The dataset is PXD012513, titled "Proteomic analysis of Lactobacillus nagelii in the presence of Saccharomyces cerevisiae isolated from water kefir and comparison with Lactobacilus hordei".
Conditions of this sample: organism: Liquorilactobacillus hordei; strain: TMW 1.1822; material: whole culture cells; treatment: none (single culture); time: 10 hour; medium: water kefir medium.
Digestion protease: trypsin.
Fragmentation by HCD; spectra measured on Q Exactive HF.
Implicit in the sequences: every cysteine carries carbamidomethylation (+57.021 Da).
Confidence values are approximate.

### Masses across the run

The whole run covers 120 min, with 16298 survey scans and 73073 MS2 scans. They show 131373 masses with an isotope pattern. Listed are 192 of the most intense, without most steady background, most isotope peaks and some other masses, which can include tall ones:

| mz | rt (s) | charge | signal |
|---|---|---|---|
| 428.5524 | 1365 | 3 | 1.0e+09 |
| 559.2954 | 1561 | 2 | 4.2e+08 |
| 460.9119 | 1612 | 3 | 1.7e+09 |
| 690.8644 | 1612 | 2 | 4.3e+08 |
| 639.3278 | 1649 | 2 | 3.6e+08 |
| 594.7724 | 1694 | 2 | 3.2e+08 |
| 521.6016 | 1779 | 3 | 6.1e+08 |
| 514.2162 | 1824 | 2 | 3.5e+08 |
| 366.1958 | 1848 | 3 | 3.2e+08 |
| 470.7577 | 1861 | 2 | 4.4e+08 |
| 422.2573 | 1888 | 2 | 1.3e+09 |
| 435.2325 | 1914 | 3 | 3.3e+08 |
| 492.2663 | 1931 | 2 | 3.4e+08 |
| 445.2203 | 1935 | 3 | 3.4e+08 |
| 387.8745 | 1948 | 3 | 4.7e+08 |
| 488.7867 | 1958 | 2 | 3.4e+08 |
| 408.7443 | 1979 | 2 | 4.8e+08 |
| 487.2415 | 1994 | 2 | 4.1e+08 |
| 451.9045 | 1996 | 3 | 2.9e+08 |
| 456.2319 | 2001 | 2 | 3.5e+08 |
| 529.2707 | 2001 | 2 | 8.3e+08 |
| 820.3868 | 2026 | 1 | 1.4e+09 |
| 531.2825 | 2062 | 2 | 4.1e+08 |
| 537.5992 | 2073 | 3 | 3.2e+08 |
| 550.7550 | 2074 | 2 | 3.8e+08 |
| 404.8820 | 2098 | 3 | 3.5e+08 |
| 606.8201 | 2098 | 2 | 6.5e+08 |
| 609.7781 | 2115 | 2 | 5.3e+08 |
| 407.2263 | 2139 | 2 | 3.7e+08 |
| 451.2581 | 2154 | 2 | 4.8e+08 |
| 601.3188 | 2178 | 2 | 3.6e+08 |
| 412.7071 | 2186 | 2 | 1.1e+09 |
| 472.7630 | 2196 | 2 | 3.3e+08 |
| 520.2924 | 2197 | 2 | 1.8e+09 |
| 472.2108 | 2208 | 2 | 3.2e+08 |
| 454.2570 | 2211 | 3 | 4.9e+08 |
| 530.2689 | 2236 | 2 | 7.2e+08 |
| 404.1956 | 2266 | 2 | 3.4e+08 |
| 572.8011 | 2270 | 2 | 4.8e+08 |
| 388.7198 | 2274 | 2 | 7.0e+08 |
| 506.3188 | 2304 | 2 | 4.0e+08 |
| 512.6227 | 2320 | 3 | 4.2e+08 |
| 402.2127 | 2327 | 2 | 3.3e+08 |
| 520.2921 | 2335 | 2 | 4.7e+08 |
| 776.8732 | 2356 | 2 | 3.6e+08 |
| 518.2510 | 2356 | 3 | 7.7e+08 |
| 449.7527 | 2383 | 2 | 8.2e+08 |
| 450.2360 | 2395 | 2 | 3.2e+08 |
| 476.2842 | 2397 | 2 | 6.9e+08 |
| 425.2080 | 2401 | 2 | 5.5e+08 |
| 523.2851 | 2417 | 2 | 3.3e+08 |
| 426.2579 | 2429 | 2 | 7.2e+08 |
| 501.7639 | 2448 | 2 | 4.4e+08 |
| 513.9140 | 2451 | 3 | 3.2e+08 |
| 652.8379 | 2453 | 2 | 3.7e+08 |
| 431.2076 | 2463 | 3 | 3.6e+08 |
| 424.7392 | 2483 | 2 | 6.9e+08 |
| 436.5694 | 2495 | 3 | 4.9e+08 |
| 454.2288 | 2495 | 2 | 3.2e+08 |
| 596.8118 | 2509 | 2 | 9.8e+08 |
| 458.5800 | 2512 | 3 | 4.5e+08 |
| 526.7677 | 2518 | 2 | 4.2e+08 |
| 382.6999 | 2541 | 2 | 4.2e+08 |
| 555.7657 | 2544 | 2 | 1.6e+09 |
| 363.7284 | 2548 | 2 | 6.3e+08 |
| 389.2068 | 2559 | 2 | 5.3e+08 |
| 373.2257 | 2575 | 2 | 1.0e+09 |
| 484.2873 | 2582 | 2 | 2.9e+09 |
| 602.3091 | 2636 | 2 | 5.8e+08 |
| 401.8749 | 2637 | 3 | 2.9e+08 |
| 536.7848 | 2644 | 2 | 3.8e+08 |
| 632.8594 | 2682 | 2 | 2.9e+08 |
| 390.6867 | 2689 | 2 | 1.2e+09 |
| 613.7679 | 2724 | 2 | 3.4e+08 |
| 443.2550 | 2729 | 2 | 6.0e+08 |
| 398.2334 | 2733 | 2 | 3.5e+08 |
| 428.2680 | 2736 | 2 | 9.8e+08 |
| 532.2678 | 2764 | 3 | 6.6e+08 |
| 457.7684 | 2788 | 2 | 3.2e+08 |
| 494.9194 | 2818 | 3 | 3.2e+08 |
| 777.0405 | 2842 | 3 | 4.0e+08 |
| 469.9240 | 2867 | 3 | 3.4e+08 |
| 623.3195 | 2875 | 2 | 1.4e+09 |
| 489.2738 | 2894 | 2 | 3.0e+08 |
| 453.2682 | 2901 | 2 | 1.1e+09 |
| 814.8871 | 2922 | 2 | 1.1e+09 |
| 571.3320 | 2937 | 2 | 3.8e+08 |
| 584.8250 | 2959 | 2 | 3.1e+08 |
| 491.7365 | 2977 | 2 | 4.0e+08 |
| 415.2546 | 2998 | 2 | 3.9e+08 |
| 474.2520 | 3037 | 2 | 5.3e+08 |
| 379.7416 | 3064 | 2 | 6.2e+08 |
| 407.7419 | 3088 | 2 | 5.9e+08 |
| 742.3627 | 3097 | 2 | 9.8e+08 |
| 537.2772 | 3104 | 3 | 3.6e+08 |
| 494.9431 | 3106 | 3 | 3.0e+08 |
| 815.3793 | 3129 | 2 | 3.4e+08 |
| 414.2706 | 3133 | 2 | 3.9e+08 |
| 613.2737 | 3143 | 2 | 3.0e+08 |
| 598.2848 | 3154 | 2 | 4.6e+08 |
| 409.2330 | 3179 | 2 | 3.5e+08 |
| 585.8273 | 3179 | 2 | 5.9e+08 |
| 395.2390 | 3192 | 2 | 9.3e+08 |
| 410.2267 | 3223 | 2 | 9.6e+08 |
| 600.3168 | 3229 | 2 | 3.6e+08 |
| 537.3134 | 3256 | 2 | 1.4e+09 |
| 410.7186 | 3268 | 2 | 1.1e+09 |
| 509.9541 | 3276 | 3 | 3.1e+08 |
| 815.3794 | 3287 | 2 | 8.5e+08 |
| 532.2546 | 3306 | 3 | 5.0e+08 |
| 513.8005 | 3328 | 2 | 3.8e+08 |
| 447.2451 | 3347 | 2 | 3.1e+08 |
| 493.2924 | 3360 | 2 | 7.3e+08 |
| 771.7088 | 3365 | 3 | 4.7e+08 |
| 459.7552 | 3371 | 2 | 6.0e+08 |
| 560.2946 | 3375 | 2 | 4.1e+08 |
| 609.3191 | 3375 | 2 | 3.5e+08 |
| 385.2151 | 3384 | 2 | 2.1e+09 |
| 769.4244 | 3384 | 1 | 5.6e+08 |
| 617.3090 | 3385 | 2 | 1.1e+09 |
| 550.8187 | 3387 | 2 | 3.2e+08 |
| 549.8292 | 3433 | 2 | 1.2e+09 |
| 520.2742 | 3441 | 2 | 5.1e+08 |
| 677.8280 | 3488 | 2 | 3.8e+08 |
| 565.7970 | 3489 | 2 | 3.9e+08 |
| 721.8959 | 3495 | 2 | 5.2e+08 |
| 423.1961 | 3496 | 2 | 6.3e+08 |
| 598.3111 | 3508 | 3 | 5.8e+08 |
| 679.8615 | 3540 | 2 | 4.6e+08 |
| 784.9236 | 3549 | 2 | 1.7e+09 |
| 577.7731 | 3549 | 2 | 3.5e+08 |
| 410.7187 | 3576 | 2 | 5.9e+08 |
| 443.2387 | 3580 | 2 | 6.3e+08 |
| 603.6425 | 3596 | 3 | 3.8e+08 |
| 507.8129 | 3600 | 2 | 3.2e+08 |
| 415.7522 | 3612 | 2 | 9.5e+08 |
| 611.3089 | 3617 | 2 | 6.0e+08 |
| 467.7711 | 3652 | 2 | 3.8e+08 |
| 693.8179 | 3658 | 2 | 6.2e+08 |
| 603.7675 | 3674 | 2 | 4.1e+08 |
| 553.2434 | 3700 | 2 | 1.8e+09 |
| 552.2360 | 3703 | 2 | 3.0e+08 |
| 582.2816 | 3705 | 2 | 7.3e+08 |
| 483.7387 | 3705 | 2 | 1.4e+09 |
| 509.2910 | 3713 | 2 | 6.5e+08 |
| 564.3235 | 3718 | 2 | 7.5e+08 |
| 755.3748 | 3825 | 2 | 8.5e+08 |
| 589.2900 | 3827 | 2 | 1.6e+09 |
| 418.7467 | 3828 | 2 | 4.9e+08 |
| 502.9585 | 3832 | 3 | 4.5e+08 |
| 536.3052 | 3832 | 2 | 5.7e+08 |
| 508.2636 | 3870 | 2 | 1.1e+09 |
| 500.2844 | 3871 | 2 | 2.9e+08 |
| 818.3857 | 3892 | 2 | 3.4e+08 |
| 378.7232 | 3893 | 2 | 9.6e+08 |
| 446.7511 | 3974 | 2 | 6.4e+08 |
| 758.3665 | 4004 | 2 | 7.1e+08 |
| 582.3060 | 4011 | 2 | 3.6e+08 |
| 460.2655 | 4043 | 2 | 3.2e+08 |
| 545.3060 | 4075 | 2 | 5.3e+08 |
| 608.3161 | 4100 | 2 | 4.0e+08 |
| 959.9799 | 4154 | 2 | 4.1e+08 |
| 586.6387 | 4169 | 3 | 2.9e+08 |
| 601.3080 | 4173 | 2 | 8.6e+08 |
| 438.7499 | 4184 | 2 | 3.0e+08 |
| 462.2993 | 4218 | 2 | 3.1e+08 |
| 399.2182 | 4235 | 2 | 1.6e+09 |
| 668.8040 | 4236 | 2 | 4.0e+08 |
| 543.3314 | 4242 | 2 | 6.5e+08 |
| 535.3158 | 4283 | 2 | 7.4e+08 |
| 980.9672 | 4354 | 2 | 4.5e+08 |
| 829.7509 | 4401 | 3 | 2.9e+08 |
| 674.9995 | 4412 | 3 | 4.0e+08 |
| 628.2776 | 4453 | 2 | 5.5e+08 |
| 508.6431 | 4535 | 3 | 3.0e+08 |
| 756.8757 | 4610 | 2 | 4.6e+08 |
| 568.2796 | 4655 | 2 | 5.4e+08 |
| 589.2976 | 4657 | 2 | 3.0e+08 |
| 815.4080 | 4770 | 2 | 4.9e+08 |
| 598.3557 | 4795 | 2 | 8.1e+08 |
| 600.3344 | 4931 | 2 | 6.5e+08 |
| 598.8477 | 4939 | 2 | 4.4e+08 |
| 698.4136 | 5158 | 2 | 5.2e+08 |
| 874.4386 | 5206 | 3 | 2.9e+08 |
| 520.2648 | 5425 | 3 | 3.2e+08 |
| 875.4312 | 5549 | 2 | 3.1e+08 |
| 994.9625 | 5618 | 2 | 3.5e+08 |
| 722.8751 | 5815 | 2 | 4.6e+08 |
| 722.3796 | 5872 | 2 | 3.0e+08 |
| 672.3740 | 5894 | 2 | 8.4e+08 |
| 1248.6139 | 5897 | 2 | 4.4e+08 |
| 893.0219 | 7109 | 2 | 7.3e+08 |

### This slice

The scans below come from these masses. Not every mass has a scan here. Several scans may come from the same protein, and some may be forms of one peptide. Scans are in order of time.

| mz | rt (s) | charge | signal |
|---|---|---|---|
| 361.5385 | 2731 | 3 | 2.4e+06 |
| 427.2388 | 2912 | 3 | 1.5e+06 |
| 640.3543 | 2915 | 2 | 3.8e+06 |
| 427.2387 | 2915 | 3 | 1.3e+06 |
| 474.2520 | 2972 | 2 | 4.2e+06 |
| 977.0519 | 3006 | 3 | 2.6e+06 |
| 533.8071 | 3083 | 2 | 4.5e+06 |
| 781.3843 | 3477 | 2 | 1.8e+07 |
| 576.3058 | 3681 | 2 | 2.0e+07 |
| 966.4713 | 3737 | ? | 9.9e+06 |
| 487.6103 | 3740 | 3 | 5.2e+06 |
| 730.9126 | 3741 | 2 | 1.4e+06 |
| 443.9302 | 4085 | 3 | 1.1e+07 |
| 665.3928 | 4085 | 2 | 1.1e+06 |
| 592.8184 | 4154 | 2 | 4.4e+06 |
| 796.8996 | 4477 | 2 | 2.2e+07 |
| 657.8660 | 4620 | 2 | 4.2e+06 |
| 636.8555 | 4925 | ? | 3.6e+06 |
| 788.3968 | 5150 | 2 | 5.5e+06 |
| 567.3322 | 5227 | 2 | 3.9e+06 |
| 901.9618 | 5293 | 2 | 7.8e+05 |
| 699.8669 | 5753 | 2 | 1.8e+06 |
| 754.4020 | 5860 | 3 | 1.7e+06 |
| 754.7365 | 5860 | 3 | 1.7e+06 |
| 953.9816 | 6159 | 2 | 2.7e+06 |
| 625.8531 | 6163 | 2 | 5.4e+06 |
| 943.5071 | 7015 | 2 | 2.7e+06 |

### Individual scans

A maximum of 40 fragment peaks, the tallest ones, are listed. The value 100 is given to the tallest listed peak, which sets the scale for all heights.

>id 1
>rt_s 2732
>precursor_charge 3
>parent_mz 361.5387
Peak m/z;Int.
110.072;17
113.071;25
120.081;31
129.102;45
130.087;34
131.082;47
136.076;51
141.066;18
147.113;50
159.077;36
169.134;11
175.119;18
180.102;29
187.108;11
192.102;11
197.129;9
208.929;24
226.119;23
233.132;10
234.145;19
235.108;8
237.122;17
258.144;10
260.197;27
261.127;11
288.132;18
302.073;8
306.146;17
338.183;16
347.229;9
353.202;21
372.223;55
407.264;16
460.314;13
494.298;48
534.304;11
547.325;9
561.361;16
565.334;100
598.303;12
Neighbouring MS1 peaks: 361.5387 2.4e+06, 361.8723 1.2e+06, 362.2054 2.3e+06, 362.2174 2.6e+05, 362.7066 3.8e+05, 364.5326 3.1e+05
Match: LM[Oxidation]LSHLPQK (prob. 0.99)
Source protein: Metallo-beta-lactamase domain-containing protein (BSQ49_03255, A0A3Q8C910, Liquorilactobacillus hordei)
Fragment annotation: 147.113 y1; 372.223 y3; 261.127 b2; 598.303 b5; 129.102 y1-H2O; 130.087 y1-NH3; 258.144 y2-NH3; 197.129 b2-CH4SO; 534.304 b5-CH4SO; 233.132 a2; 338.183 internal LSH; 110.072 imm. H

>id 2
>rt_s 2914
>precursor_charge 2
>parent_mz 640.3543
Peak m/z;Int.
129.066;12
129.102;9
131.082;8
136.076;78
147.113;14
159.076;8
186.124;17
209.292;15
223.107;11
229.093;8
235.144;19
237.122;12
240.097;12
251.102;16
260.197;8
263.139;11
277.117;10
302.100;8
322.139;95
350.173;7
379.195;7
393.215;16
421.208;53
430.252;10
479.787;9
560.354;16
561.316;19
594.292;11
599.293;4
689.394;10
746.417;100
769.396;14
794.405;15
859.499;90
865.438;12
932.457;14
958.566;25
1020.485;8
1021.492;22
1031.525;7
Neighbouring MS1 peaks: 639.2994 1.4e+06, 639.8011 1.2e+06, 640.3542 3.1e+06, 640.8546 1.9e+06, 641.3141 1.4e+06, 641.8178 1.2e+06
Match: SAYVIGESGLRK (prob. 0.99)
Source protein: Acid sugar phosphatase (BSQ49_08245, A0A3S6QR38, Liquorilactobacillus hordei)
Fragment annotation: 147.113 y1; 560.354 y5; 689.394 y6; 746.417 y7; 859.499 y8; 430.252 y8++; 958.566 y9; 479.787 y9++; 561.316 y10++; 159.076 b2; 322.139 b3; 421.208 b4; 129.102 y1-H2O; 131.082 a2; 393.215 a4; 235.144 internal YV-CO; 263.139 internal YV; 136.076 imm. Y

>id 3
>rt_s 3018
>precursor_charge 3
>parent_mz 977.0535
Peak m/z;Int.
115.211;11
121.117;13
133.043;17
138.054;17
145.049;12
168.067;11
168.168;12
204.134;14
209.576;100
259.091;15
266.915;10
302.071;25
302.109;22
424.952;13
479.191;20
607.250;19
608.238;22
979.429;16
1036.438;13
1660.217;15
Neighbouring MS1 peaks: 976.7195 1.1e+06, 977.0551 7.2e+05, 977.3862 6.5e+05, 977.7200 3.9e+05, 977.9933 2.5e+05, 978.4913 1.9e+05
Match: not identified

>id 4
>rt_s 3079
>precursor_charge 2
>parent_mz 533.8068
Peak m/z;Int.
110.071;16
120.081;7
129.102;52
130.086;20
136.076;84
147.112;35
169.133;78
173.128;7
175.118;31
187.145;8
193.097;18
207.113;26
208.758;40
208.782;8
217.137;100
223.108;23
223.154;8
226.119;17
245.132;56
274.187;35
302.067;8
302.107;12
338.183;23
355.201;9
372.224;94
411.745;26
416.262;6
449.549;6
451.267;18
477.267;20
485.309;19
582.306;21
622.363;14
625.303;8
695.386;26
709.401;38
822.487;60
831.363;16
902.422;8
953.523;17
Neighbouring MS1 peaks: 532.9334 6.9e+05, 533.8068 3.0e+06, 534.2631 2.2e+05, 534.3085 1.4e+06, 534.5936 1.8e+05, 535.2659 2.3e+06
Compared with scan 1, the neutral mass is about 16.00 Da lighter. The peaks in common include that scan's y1 and y3. Moved by the same mass: scan 1's b2 to 245.132, b5 to 582.306.
Match: LMLSHLPQK (prob. 0.99)
Source protein: Metallo-beta-lactamase domain-containing protein (BSQ49_03255, A0A3Q8C910, Liquorilactobacillus hordei)
Fragment annotation: 147.112 y1; 372.224 y3; 485.309 y4; 622.363 y5; 709.401 y6; 355.201 y6++; 822.487 y7; 411.745 y7++; 953.523 y8; 477.267 y8++; 245.132 b2; 582.306 b5; 695.386 b6; 129.102 y1-H2O; 130.086 y1-NH3; 217.137 a2; 226.119 internal PQ; 338.183 internal LSH; 451.267 internal LSHL; 110.071 imm. H

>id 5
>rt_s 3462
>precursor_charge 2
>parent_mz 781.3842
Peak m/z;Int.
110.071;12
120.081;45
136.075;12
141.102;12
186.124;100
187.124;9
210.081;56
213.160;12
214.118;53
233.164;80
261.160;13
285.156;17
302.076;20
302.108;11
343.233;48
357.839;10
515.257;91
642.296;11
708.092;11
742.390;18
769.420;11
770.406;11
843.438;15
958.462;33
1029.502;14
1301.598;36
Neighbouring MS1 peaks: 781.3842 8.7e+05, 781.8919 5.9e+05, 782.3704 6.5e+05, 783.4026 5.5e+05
Match: FIGTNADTNLPNER (prob. 0.90)
Source protein: Acid sugar phosphatase (BSQ49_08245, A0A3S6QR38, Liquorilactobacillus hordei)
Fragment annotation: 515.257 y4; 742.390 y6; 843.438 y7; 958.462 y8; 1029.502 y9; 1301.598 y12; 261.160 b2; 642.296 y12-H2O++; 233.164 a2; 120.081 imm. F

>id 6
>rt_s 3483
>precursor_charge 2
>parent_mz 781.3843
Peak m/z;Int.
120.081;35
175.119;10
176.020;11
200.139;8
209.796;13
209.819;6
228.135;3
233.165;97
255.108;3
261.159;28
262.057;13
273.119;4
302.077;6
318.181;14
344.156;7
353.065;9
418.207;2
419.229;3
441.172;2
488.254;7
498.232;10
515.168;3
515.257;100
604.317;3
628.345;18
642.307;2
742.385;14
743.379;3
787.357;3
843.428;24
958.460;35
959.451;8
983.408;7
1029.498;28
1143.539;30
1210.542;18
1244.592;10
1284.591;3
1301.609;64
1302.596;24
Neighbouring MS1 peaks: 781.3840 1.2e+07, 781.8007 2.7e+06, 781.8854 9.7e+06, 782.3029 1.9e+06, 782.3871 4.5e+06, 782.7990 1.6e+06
Same precursor as scan 5 and at about the same time. Recurring here: that scan's b2, y4, y6, y7, y8, y9 and y12.
Match: FIGTNADTNLPNER (prob. 0.99)
Source protein: Acid sugar phosphatase (BSQ49_08245, A0A3S6QR38, Liquorilactobacillus hordei)
Fragment annotation: 175.119 y1; 418.207 y3; 515.257 y4; 628.345 y5; 742.385 y6; 843.428 y7; 958.460 y8; 1029.498 y9; 1143.539 y10; 1244.592 y11; 1301.609 y12; 261.159 b2; 318.181 b3; 419.229 b4; 498.232 y4-NH3; 1284.591 y12-NH3; 642.307 y12-H2O++; 233.165 a2; 200.139 internal NL-CO; 228.135 internal NL; 255.108 internal GTN-H2O; 273.119 internal GTN; 344.156 internal GTNA; 120.081 imm. F

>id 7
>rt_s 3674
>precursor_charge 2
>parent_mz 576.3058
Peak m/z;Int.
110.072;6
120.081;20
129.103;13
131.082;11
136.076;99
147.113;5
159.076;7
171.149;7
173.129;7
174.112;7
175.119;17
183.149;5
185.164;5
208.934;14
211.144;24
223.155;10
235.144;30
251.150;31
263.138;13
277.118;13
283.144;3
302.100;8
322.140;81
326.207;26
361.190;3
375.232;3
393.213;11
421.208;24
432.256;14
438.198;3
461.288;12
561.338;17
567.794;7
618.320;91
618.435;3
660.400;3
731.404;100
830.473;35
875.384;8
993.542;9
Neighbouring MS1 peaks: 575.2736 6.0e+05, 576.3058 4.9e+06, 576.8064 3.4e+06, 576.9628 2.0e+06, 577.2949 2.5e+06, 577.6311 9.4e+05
Against scan 2, the neutral mass is about 128.10 Da lighter. Shared peaks include scan 2's b2, b3 and b4. Moved by the same mass: scan 2's y5 to 432.256 (y4 here), y7 to 618.320 (y6 here), y8 to 731.404 (y7 here), y9 to 830.473 (y8 here).
Match: SAYVIGESGLR (prob. 0.99)
Source protein: Acid sugar phosphatase (BSQ49_08245, A0A3S6QR38, Liquorilactobacillus hordei)
Fragment annotation: 175.119 y1; 432.256 y4; 618.320 y6; 731.404 y7; 830.473 y8; 993.542 y9; 159.076 b2; 322.140 b3; 421.208 b4; 131.082 a2; 393.213 a4; 567.794 parent-NH3++; 235.144 internal YV-CO; 263.138 internal YV; 136.076 imm. Y

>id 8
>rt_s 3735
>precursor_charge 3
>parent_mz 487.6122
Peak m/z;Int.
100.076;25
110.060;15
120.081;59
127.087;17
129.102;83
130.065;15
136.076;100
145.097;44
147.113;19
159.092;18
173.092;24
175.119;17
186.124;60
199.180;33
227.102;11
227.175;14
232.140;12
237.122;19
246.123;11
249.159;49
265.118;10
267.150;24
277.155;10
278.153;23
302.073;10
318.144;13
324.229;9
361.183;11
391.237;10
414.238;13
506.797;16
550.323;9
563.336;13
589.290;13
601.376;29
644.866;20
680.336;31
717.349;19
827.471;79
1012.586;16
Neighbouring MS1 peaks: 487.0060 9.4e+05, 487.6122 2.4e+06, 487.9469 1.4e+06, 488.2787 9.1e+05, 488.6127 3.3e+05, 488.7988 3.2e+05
Match: ATYIGKPEPIIMK (prob. 0.99)
Source protein: Acid sugar phosphatase (BSQ49_08245, A0A3S6QR38, Liquorilactobacillus hordei)
Fragment annotation: 147.113 y1; 278.153 y2; 391.237 y3; 601.376 y5; 827.471 y7; 414.238 y7++; 1012.586 y9; 506.797 y9++; 563.336 y10++; 644.866 y11++; 173.092 b2; 129.102 y1-H2O; 318.144 b3-H2O; 145.097 a2; 186.124 internal GK; 199.180 internal II-CO; 227.102 internal PE; 227.175 internal II; 237.122 internal TY-CO; 249.159 internal YI-CO; 265.118 internal TY; 277.155 internal YI; 324.229 internal PII; 550.323 internal PEPII; 136.076 imm. Y

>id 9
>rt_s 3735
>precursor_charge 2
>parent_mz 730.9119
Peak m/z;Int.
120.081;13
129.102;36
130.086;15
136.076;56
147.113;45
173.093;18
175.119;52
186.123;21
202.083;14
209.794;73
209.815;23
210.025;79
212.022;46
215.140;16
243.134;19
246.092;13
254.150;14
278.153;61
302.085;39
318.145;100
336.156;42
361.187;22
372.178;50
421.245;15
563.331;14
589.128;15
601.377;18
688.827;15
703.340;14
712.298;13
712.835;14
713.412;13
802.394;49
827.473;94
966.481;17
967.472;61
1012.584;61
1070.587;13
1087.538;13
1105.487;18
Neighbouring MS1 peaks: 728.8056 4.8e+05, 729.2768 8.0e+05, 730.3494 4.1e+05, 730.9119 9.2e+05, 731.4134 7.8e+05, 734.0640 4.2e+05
The same neutral mass as scan 8, in a different charge state and at about the same time. Shared peaks include scan 8's b2, y1, y2, y5, y7, y9 and y10++.
Match: ATYIGKPEPIIMK (prob. 0.99)
Source protein: Acid sugar phosphatase (BSQ49_08245, A0A3S6QR38, Liquorilactobacillus hordei)
Fragment annotation: 147.113 y1; 278.153 y2; 601.377 y5; 827.473 y7; 1012.584 y9; 563.331 y10++; 173.093 b2; 336.156 b3; 1070.587 b10; 129.102 y1-H2O; 130.086 y1-NH3; 318.145 b3-H2O; 186.123 internal GK; 136.076 imm. Y

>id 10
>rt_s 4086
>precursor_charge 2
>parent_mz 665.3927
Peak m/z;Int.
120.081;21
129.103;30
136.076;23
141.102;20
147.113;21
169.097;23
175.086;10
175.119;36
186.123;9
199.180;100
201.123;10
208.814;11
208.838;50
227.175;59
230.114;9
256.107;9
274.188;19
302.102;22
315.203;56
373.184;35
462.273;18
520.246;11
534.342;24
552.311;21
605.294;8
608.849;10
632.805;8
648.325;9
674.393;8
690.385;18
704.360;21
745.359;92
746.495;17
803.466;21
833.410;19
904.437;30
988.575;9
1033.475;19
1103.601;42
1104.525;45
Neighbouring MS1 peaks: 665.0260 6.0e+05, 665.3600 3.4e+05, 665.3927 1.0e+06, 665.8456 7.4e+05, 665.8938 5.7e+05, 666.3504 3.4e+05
Match: IIDGKIEVFPAK (prob. 0.99)
Source protein: Metallo-beta-lactamase domain-containing protein (BSQ49_03255, A0A3Q8C910, Liquorilactobacillus hordei)
Fragment annotation: 147.113 y1; 315.203 y3; 462.273 y4; 690.385 y6; 803.466 y7; 988.575 y9; 1103.601 y10; 552.311 y10++; 608.849 y11++; 227.175 b2; 129.103 y1-H2O; 201.123 y2-NH3; 199.180 a2; 120.081 imm. F

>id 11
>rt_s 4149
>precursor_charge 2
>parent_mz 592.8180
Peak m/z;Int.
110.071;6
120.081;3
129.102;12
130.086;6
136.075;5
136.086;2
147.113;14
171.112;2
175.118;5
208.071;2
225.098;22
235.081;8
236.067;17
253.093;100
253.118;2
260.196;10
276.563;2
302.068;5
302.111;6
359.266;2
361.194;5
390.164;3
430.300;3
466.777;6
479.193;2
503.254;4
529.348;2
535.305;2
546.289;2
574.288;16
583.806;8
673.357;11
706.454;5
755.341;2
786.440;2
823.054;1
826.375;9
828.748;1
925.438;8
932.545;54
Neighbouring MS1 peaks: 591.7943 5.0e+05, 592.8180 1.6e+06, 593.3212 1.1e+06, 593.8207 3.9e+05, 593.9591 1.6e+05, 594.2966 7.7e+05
Match: DHPEYLAVLK (prob. 0.99)
Source protein: N-acetylglucosaminyldiphosphoundecaprenol N-acetyl-beta-D-mannosaminyltransferase (BSQ49_02680, A0A3S6QMZ6, Liquorilactobacillus hordei)
Fragment annotation: 147.113 y1; 260.196 y2; 359.266 y3; 430.300 y4; 706.454 y6; 932.545 y8; 466.777 y8++; 535.305 y9++; 253.093 b2; 479.193 b4; 755.341 b6; 826.375 b7; 925.438 b8; 129.102 y1-H2O; 130.086 y1-NH3; 235.081 b2-H2O; 225.098 a2; 583.806 parent-H2O++; 171.112 internal AV; 390.164 internal PEY; 503.254 internal PEYL; 574.288 internal PEYLA; 673.357 internal PEYLAV; 110.071 imm. H; 136.075 imm. Y

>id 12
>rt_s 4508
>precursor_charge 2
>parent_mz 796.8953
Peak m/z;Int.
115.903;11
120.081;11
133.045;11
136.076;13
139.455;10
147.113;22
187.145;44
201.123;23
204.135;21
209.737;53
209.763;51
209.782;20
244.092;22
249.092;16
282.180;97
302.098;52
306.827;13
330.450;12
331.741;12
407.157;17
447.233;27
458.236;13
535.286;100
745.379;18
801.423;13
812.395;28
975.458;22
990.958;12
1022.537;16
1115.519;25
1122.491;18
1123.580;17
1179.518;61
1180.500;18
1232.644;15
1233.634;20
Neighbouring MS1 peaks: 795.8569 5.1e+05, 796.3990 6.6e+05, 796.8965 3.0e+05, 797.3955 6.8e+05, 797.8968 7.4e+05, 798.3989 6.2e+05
Match: VTVLGM[Oxidation]YGGYPYAGK as its M+1 isotope (prob. 0.99)
Source protein: Metallo-beta-lactamase domain-containing protein (BSQ49_03255, A0A3Q8C910, Liquorilactobacillus hordei)
Fragment annotation: 147.113 y1; 204.135 y2; 535.286 y5; 812.395 y8; 975.458 y9; 1122.491 y10; 1179.518 y11; 201.123 b2; 1115.519 y11-CH4SO; 282.180 b3-H2O; 136.076 imm. Y

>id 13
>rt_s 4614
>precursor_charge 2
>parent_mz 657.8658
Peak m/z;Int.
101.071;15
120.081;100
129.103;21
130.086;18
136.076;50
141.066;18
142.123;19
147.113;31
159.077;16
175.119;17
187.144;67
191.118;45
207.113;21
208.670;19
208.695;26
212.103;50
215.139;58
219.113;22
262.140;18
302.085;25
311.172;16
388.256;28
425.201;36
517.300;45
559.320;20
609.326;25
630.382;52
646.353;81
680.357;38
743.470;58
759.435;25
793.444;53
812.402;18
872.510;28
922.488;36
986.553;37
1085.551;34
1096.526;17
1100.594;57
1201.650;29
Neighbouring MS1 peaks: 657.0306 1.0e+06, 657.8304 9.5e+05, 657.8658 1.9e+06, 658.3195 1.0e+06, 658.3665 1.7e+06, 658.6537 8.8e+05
Match: ITNNELLEQLK (prob. 0.99)
Source protein: N-acetylglucosaminyldiphosphoundecaprenol N-acetyl-beta-D-mannosaminyltransferase (BSQ49_02680, A0A3S6QMZ6, Liquorilactobacillus hordei)
Fragment annotation: 147.113 y1; 388.256 y3; 517.300 y4; 630.382 y5; 743.470 y6; 872.510 y7; 986.553 y8; 1100.594 y9; 1201.650 y10; 215.139 b2; 129.103 y1-H2O; 130.086 y1-NH3; 311.172 b3-H2O; 187.144 a2; 101.071 imm. Q
Looks chimeric with: GTAYELAAIYDK/2 at m/z 657.83, with 159.077 b2; 262.140 y2; 425.201 y3; 609.326 y5; 793.444 y7; 922.488 y8; 1085.551 y9

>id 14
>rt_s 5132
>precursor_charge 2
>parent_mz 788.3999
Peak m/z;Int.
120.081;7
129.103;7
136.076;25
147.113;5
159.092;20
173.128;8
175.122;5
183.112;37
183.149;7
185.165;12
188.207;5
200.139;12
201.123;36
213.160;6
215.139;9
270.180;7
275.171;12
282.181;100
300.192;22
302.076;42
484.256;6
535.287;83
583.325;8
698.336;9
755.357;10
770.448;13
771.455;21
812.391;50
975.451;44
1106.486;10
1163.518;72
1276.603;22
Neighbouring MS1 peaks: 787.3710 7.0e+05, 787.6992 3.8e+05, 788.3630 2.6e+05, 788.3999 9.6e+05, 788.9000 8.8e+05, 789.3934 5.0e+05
Match: VTVLGMYGGYPYAGK (prob. 0.99)
Source protein: Metallo-beta-lactamase domain-containing protein (BSQ49_03255, A0A3Q8C910, Liquorilactobacillus hordei)
Fragment annotation: 147.113 y1; 275.171 y3; 535.287 y5; 812.391 y8; 975.451 y9; 1106.486 y10; 1163.518 y11; 1276.603 y12; 201.123 b2; 300.192 b3; 129.103 y1-H2O; 183.112 b2-H2O; 282.181 b3-H2O; 583.325 b6-H2O; 173.128 a2; 185.165 internal VL-CO; 213.160 internal VL; 270.180 internal VLG; 136.076 imm. Y

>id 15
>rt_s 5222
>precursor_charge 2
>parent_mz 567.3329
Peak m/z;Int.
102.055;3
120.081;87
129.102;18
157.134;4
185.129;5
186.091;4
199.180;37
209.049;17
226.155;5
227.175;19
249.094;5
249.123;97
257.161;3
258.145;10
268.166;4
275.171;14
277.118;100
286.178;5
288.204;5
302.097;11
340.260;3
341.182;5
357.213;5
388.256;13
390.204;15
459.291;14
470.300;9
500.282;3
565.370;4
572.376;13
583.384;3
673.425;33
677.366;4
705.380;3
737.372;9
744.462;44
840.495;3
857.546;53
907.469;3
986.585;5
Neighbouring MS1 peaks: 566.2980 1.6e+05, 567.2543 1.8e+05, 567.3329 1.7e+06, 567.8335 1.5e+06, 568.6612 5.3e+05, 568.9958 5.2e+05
Match: FELATLAIQK (prob. 0.99)
Source protein: Acid sugar phosphatase (BSQ49_08245, A0A3S6QR38, Liquorilactobacillus hordei)
Fragment annotation: 275.171 y2; 388.256 y3; 459.291 y4; 572.376 y5; 673.425 y6; 744.462 y7; 857.546 y8; 986.585 y9; 277.118 b2; 390.204 b3; 129.102 y1-H2O; 257.161 y2-H2O; 258.145 y2-NH3; 249.123 a2; 157.134 internal LA-CO; 185.129 internal LA; 268.166 internal LAT-H2O; 286.178 internal LAT; 357.213 internal ATLA; 102.055 imm. E; 120.081 imm. F

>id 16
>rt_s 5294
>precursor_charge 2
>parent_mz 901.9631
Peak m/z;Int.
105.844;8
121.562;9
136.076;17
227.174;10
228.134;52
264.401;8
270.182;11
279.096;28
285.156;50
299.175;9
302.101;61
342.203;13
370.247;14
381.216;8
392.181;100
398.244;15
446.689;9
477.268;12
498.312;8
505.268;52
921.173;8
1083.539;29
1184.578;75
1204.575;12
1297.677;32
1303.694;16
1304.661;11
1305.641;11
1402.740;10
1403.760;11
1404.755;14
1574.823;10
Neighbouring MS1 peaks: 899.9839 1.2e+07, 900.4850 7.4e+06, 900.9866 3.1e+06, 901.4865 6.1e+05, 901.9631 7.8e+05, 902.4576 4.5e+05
Match: unassigned

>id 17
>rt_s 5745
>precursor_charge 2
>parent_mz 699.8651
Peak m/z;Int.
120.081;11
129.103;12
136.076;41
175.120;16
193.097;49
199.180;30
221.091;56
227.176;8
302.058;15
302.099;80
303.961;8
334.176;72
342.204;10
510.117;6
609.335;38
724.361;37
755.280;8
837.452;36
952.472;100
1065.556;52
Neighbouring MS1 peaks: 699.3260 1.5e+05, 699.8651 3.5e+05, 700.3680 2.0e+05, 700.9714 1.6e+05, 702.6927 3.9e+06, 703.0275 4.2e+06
Match: GYLIDLDGTIYR (prob. 0.99)
Source protein: Acid sugar phosphatase (BSQ49_08245, A0A3S6QR38, Liquorilactobacillus hordei)
Fragment annotation: 175.120 y1; 609.335 y5; 724.361 y6; 837.452 y7; 952.472 y8; 1065.556 y9; 221.091 b2; 334.176 b3; 193.097 a2; 199.180 internal LI-CO; 227.176 internal LI; 342.204 internal LID; 136.076 imm. Y

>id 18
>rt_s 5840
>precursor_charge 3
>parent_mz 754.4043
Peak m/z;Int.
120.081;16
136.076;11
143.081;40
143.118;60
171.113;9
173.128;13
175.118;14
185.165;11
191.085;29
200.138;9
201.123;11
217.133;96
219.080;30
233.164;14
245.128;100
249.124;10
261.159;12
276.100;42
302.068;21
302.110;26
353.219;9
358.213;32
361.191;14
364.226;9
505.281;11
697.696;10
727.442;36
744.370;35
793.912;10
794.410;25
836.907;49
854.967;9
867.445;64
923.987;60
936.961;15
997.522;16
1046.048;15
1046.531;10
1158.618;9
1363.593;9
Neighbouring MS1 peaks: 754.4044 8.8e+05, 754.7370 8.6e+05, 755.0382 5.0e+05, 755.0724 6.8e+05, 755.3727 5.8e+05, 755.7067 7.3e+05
Match: GIPFLFVTNNSTQDPEKVVR (prob. 0.90)
Source protein: Acid sugar phosphatase (BSQ49_08245, A0A3S6QR38, Liquorilactobacillus hordei)
Fragment annotation: 175.118 y1; 727.442 y6; 364.226 y6++; 1158.618 y10; 744.370 y13++; 793.912 y14++; 867.445 y15++; 923.987 y16++; 997.522 y17++; 1046.048 y18++; 697.696 y18+++; 171.113 b2; 143.118 a2; 358.213 internal IPF; 505.281 internal PFLF; 120.081 imm. F

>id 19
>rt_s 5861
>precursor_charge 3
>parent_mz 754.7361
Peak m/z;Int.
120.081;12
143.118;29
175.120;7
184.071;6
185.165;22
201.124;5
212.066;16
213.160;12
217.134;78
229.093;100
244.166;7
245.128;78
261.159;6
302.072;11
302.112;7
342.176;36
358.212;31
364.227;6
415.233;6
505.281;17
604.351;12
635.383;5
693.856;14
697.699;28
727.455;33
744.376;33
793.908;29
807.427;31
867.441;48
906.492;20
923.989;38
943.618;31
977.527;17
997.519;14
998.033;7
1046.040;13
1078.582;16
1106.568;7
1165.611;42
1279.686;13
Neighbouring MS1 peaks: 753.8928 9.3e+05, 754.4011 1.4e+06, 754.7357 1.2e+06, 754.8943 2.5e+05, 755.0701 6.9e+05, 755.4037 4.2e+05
Match: GIPFLFVTNNSTQDPEKVVR as its M+1 isotope (prob. 0.90)
Source protein: Acid sugar phosphatase (BSQ49_08245, A0A3S6QR38, Liquorilactobacillus hordei)
Fragment annotation: 175.120 y1; 727.455 y6; 364.227 y6++; 693.856 y12++; 744.376 y13++; 793.908 y14++; 867.441 y15++; 923.989 y16++; 997.519 y17++; 1046.040 y18++; 697.699 y18+++; 415.233 b4; 143.118 a2; 358.212 internal IPF; 505.281 internal PFLF; 604.351 internal PFLFV; 120.081 imm. F

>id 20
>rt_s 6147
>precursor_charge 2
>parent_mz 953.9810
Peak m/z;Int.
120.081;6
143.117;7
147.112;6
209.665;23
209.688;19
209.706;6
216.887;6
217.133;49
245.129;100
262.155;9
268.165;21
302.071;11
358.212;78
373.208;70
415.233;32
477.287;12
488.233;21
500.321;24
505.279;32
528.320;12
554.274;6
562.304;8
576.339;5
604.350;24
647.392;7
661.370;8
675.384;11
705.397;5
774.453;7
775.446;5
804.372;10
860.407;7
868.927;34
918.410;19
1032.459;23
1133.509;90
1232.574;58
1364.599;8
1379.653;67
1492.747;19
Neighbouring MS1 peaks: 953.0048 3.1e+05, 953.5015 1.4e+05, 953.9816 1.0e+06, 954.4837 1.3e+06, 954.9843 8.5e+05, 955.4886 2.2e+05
Compared with scan 18, the neutral mass is about 354.24 Da lighter. Shifted by that mass, divided by the ion's charge: scan 18's y6 to 373.208 (y3 here), y10 to 804.372 (y7 here), y18++ to 868.927 (y15++ here).
Match: GIPFLFVTNNSTQDPEK (prob. 0.99)
Source protein: Acid sugar phosphatase (BSQ49_08245, A0A3S6QR38, Liquorilactobacillus hordei)
Fragment annotation: 147.112 y1; 373.208 y3; 488.233 y4; 804.372 y7; 918.410 y8; 1032.459 y9; 1133.509 y10; 1232.574 y11; 1379.653 y12; 868.927 y15++; 268.165 b3; 415.233 b4; 528.320 b5; 675.384 b6; 774.453 b7; 860.407 y15-NH3++; 143.117 a2; 500.321 a5; 647.392 a6; 217.133 internal PF-CO; 245.129 internal PF; 358.212 internal IPF; 505.279 internal PFLF; 604.350 internal PFLFV; 705.397 internal PFLFVT; 120.081 imm. F

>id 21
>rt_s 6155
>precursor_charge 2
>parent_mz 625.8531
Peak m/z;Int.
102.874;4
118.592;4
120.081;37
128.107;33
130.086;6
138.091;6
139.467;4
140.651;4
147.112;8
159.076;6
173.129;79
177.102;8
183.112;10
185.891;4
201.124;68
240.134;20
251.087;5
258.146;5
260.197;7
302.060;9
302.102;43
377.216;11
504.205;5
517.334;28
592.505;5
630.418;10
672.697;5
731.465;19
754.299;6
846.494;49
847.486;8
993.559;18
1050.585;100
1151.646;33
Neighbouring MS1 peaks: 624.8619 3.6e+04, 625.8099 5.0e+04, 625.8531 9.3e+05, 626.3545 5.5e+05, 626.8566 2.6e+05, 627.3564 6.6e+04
Match: VTGFDTLGSLLK (prob. 0.99)
Source protein: N-acetylglucosaminyldiphosphoundecaprenol N-acetyl-beta-D-mannosaminyltransferase (BSQ49_02680, A0A3S6QMZ6, Liquorilactobacillus hordei)
Fragment annotation: 147.112 y1; 260.197 y2; 517.334 y5; 630.418 y6; 731.465 y7; 846.494 y8; 993.559 y9; 1050.585 y10; 201.124 b2; 258.146 b3; 130.086 y1-NH3; 183.112 b2-H2O; 240.134 b3-H2O; 173.129 a2; 159.076 internal TG; 120.081 imm. F

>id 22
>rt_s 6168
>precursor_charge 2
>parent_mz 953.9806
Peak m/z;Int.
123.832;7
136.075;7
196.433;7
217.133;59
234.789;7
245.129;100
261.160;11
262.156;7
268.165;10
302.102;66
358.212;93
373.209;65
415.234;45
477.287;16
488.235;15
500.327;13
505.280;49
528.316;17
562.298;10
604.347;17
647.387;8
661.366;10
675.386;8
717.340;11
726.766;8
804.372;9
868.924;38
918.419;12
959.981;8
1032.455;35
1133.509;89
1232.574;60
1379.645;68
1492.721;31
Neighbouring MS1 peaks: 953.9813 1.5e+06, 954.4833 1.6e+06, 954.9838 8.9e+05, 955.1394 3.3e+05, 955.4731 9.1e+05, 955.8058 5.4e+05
The same precursor as scan 20 and at about the same time. Shared peaks include that scan's y4, y7, y8, y9, y10, y11, y12 and y15++.
Match: GIPFLFVTNNSTQDPEK (prob. 0.99)
Source protein: Acid sugar phosphatase (BSQ49_08245, A0A3S6QR38, Liquorilactobacillus hordei)
Fragment annotation: 373.209 y3; 488.235 y4; 717.340 y6; 804.372 y7; 918.419 y8; 1032.455 y9; 1133.509 y10; 1232.574 y11; 1379.645 y12; 1492.721 y13; 868.924 y15++; 268.165 b3; 415.234 b4; 528.316 b5; 675.386 b6; 647.387 a6; 217.133 internal PF-CO; 245.129 internal PF; 261.160 internal FL; 358.212 internal IPF; 505.280 internal PFLF; 604.347 internal PFLFV

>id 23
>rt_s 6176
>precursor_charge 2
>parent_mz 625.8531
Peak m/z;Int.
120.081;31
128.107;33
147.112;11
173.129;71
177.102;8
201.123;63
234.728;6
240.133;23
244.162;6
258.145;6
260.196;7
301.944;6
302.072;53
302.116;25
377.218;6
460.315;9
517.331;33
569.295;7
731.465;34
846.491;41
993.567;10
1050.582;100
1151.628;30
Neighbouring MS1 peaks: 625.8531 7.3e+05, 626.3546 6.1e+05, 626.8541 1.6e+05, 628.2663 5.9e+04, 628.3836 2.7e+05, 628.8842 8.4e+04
Same precursor as scan 21 and at about the same time. Recurring here: scan 21's b3, y1, y2, y5, y7, y8, y9 and y10.
Match: VTGFDTLGSLLK (prob. 0.99)
Source protein: N-acetylglucosaminyldiphosphoundecaprenol N-acetyl-beta-D-mannosaminyltransferase (BSQ49_02680, A0A3S6QMZ6, Liquorilactobacillus hordei)
Fragment annotation: 147.112 y1; 260.196 y2; 460.315 y4; 517.331 y5; 731.465 y7; 846.491 y8; 993.567 y9; 1050.582 y10; 1151.628 y11; 201.123 b2; 258.145 b3; 240.133 b3-H2O; 173.129 a2; 120.081 imm. F

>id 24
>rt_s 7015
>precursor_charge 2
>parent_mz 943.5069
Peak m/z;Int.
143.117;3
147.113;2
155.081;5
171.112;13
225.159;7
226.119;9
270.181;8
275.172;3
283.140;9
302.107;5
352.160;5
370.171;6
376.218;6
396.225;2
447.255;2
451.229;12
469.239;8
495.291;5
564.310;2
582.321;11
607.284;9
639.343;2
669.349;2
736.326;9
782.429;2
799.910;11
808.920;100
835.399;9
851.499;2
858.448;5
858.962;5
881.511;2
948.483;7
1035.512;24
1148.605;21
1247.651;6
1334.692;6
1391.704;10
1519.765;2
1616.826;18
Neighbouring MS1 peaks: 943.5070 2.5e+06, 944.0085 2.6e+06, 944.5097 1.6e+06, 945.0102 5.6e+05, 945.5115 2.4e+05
Match: GLVPGAGSVISLVECATQK (prob. 0.99)
Source protein: Acid sugar phosphatase (BSQ49_08245, A0A3S6QR38, Liquorilactobacillus hordei)
Fragment annotation: 147.113 y1; 275.172 y2; 376.218 y3; 447.255 y4; 607.284 y5; 736.326 y6; 835.399 y7; 948.483 y8; 1035.512 y9; 1148.605 y10; 1247.651 y11; 1334.692 y12; 1391.704 y13; 1519.765 y15; 1616.826 y16; 808.920 y16++; 858.448 y17++; 171.112 b2; 270.181 b3; 495.291 b6; 639.343 b8; 851.499 b10; 799.910 y16-H2O++; 143.117 a2; 155.081 internal PG; 226.119 internal PGA; 283.140 internal PGAG; 370.171 internal PGAGS; 469.239 internal PGAGSV

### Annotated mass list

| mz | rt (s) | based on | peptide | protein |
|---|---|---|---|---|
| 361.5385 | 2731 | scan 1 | LM[Oxidation]LSHLPQK | Metallo-beta-lactamase domain-containing protein (A0A3Q8C910) |
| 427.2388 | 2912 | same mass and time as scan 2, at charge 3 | SAYVIGESGLRK | Acid sugar phosphatase (A0A3S6QR38) |
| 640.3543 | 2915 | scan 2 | SAYVIGESGLRK | Acid sugar phosphatase (A0A3S6QR38) |
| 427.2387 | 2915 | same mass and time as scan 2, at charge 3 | SAYVIGESGLRK | Acid sugar phosphatase (A0A3S6QR38) |
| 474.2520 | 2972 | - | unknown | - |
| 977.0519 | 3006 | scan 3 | unknown | - |
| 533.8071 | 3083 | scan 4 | LMLSHLPQK | Metallo-beta-lactamase domain-containing protein (A0A3Q8C910) |
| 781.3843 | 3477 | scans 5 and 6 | FIGTNADTNLPNER | Acid sugar phosphatase (A0A3S6QR38) |
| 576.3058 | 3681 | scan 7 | SAYVIGESGLR | Acid sugar phosphatase (A0A3S6QR38) |
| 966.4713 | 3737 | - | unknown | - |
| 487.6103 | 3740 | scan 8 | ATYIGKPEPIIMK | Acid sugar phosphatase (A0A3S6QR38) |
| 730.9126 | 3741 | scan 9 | ATYIGKPEPIIMK | Acid sugar phosphatase (A0A3S6QR38) |
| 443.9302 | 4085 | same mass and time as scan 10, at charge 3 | IIDGKIEVFPAK | Metallo-beta-lactamase domain-containing protein (A0A3Q8C910) |
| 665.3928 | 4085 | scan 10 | IIDGKIEVFPAK | Metallo-beta-lactamase domain-containing protein (A0A3Q8C910) |
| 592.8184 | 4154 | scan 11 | DHPEYLAVLK | N-acetylglucosaminyldiphosphoundecaprenol N-acetyl-beta-D-mannosaminyltransferase (A0A3S6QMZ6) |
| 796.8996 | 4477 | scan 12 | VTVLGM[Oxidation]YGGYPYAGK as its M+1 isotope | Metallo-beta-lactamase domain-containing protein (A0A3Q8C910) |
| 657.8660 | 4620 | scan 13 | ITNNELLEQLK | N-acetylglucosaminyldiphosphoundecaprenol N-acetyl-beta-D-mannosaminyltransferase (A0A3S6QMZ6) |
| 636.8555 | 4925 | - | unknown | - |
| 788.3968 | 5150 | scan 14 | VTVLGMYGGYPYAGK | Metallo-beta-lactamase domain-containing protein (A0A3Q8C910) |
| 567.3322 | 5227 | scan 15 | FELATLAIQK | Acid sugar phosphatase (A0A3S6QR38) |
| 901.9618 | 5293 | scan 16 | unknown | - |
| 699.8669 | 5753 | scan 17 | GYLIDLDGTIYR | Acid sugar phosphatase (A0A3S6QR38) |
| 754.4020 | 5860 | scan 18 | GIPFLFVTNNSTQDPEKVVR | Acid sugar phosphatase (A0A3S6QR38) |
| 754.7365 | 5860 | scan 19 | GIPFLFVTNNSTQDPEKVVR as its M+1 isotope | Acid sugar phosphatase (A0A3S6QR38) |
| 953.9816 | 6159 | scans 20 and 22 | GIPFLFVTNNSTQDPEK | Acid sugar phosphatase (A0A3S6QR38) |
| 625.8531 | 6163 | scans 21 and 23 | VTGFDTLGSLLK | N-acetylglucosaminyldiphosphoundecaprenol N-acetyl-beta-D-mannosaminyltransferase (A0A3S6QMZ6) |
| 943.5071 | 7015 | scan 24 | GLVPGAGSVISLVECATQK | Acid sugar phosphatase (A0A3S6QR38) |

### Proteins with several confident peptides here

- Scans 1, 4, 10, 12 and 14: 3 peptides of Metallo-beta-lactamase domain-containing protein (BSQ49_03255, A0A3Q8C910, Liquorilactobacillus hordei). These scans cover residues 3-17, 207-215 and 228-239 of its 246 residues.
- Scans 2, 5, 6, 7, 8, 9, 15, 17, 18, 19, 20, 22 and 24: 9 peptides of Acid sugar phosphatase (BSQ49_08245, A0A3S6QR38, Liquorilactobacillus hordei). These scans cover residues 6-17, 36-55, 90-101, 131-140, 144-176 and 178-190 of its 256 residues.
- Scans 11, 13, 21 and 23: 3 peptides of N-acetylglucosaminyldiphosphoundecaprenol N-acetyl-beta-D-mannosaminyltransferase (BSQ49_02680, A0A3S6QMZ6, Liquorilactobacillus hordei). These scans cover residues 18-28, 52-61 and 88-99 of its 246 residues.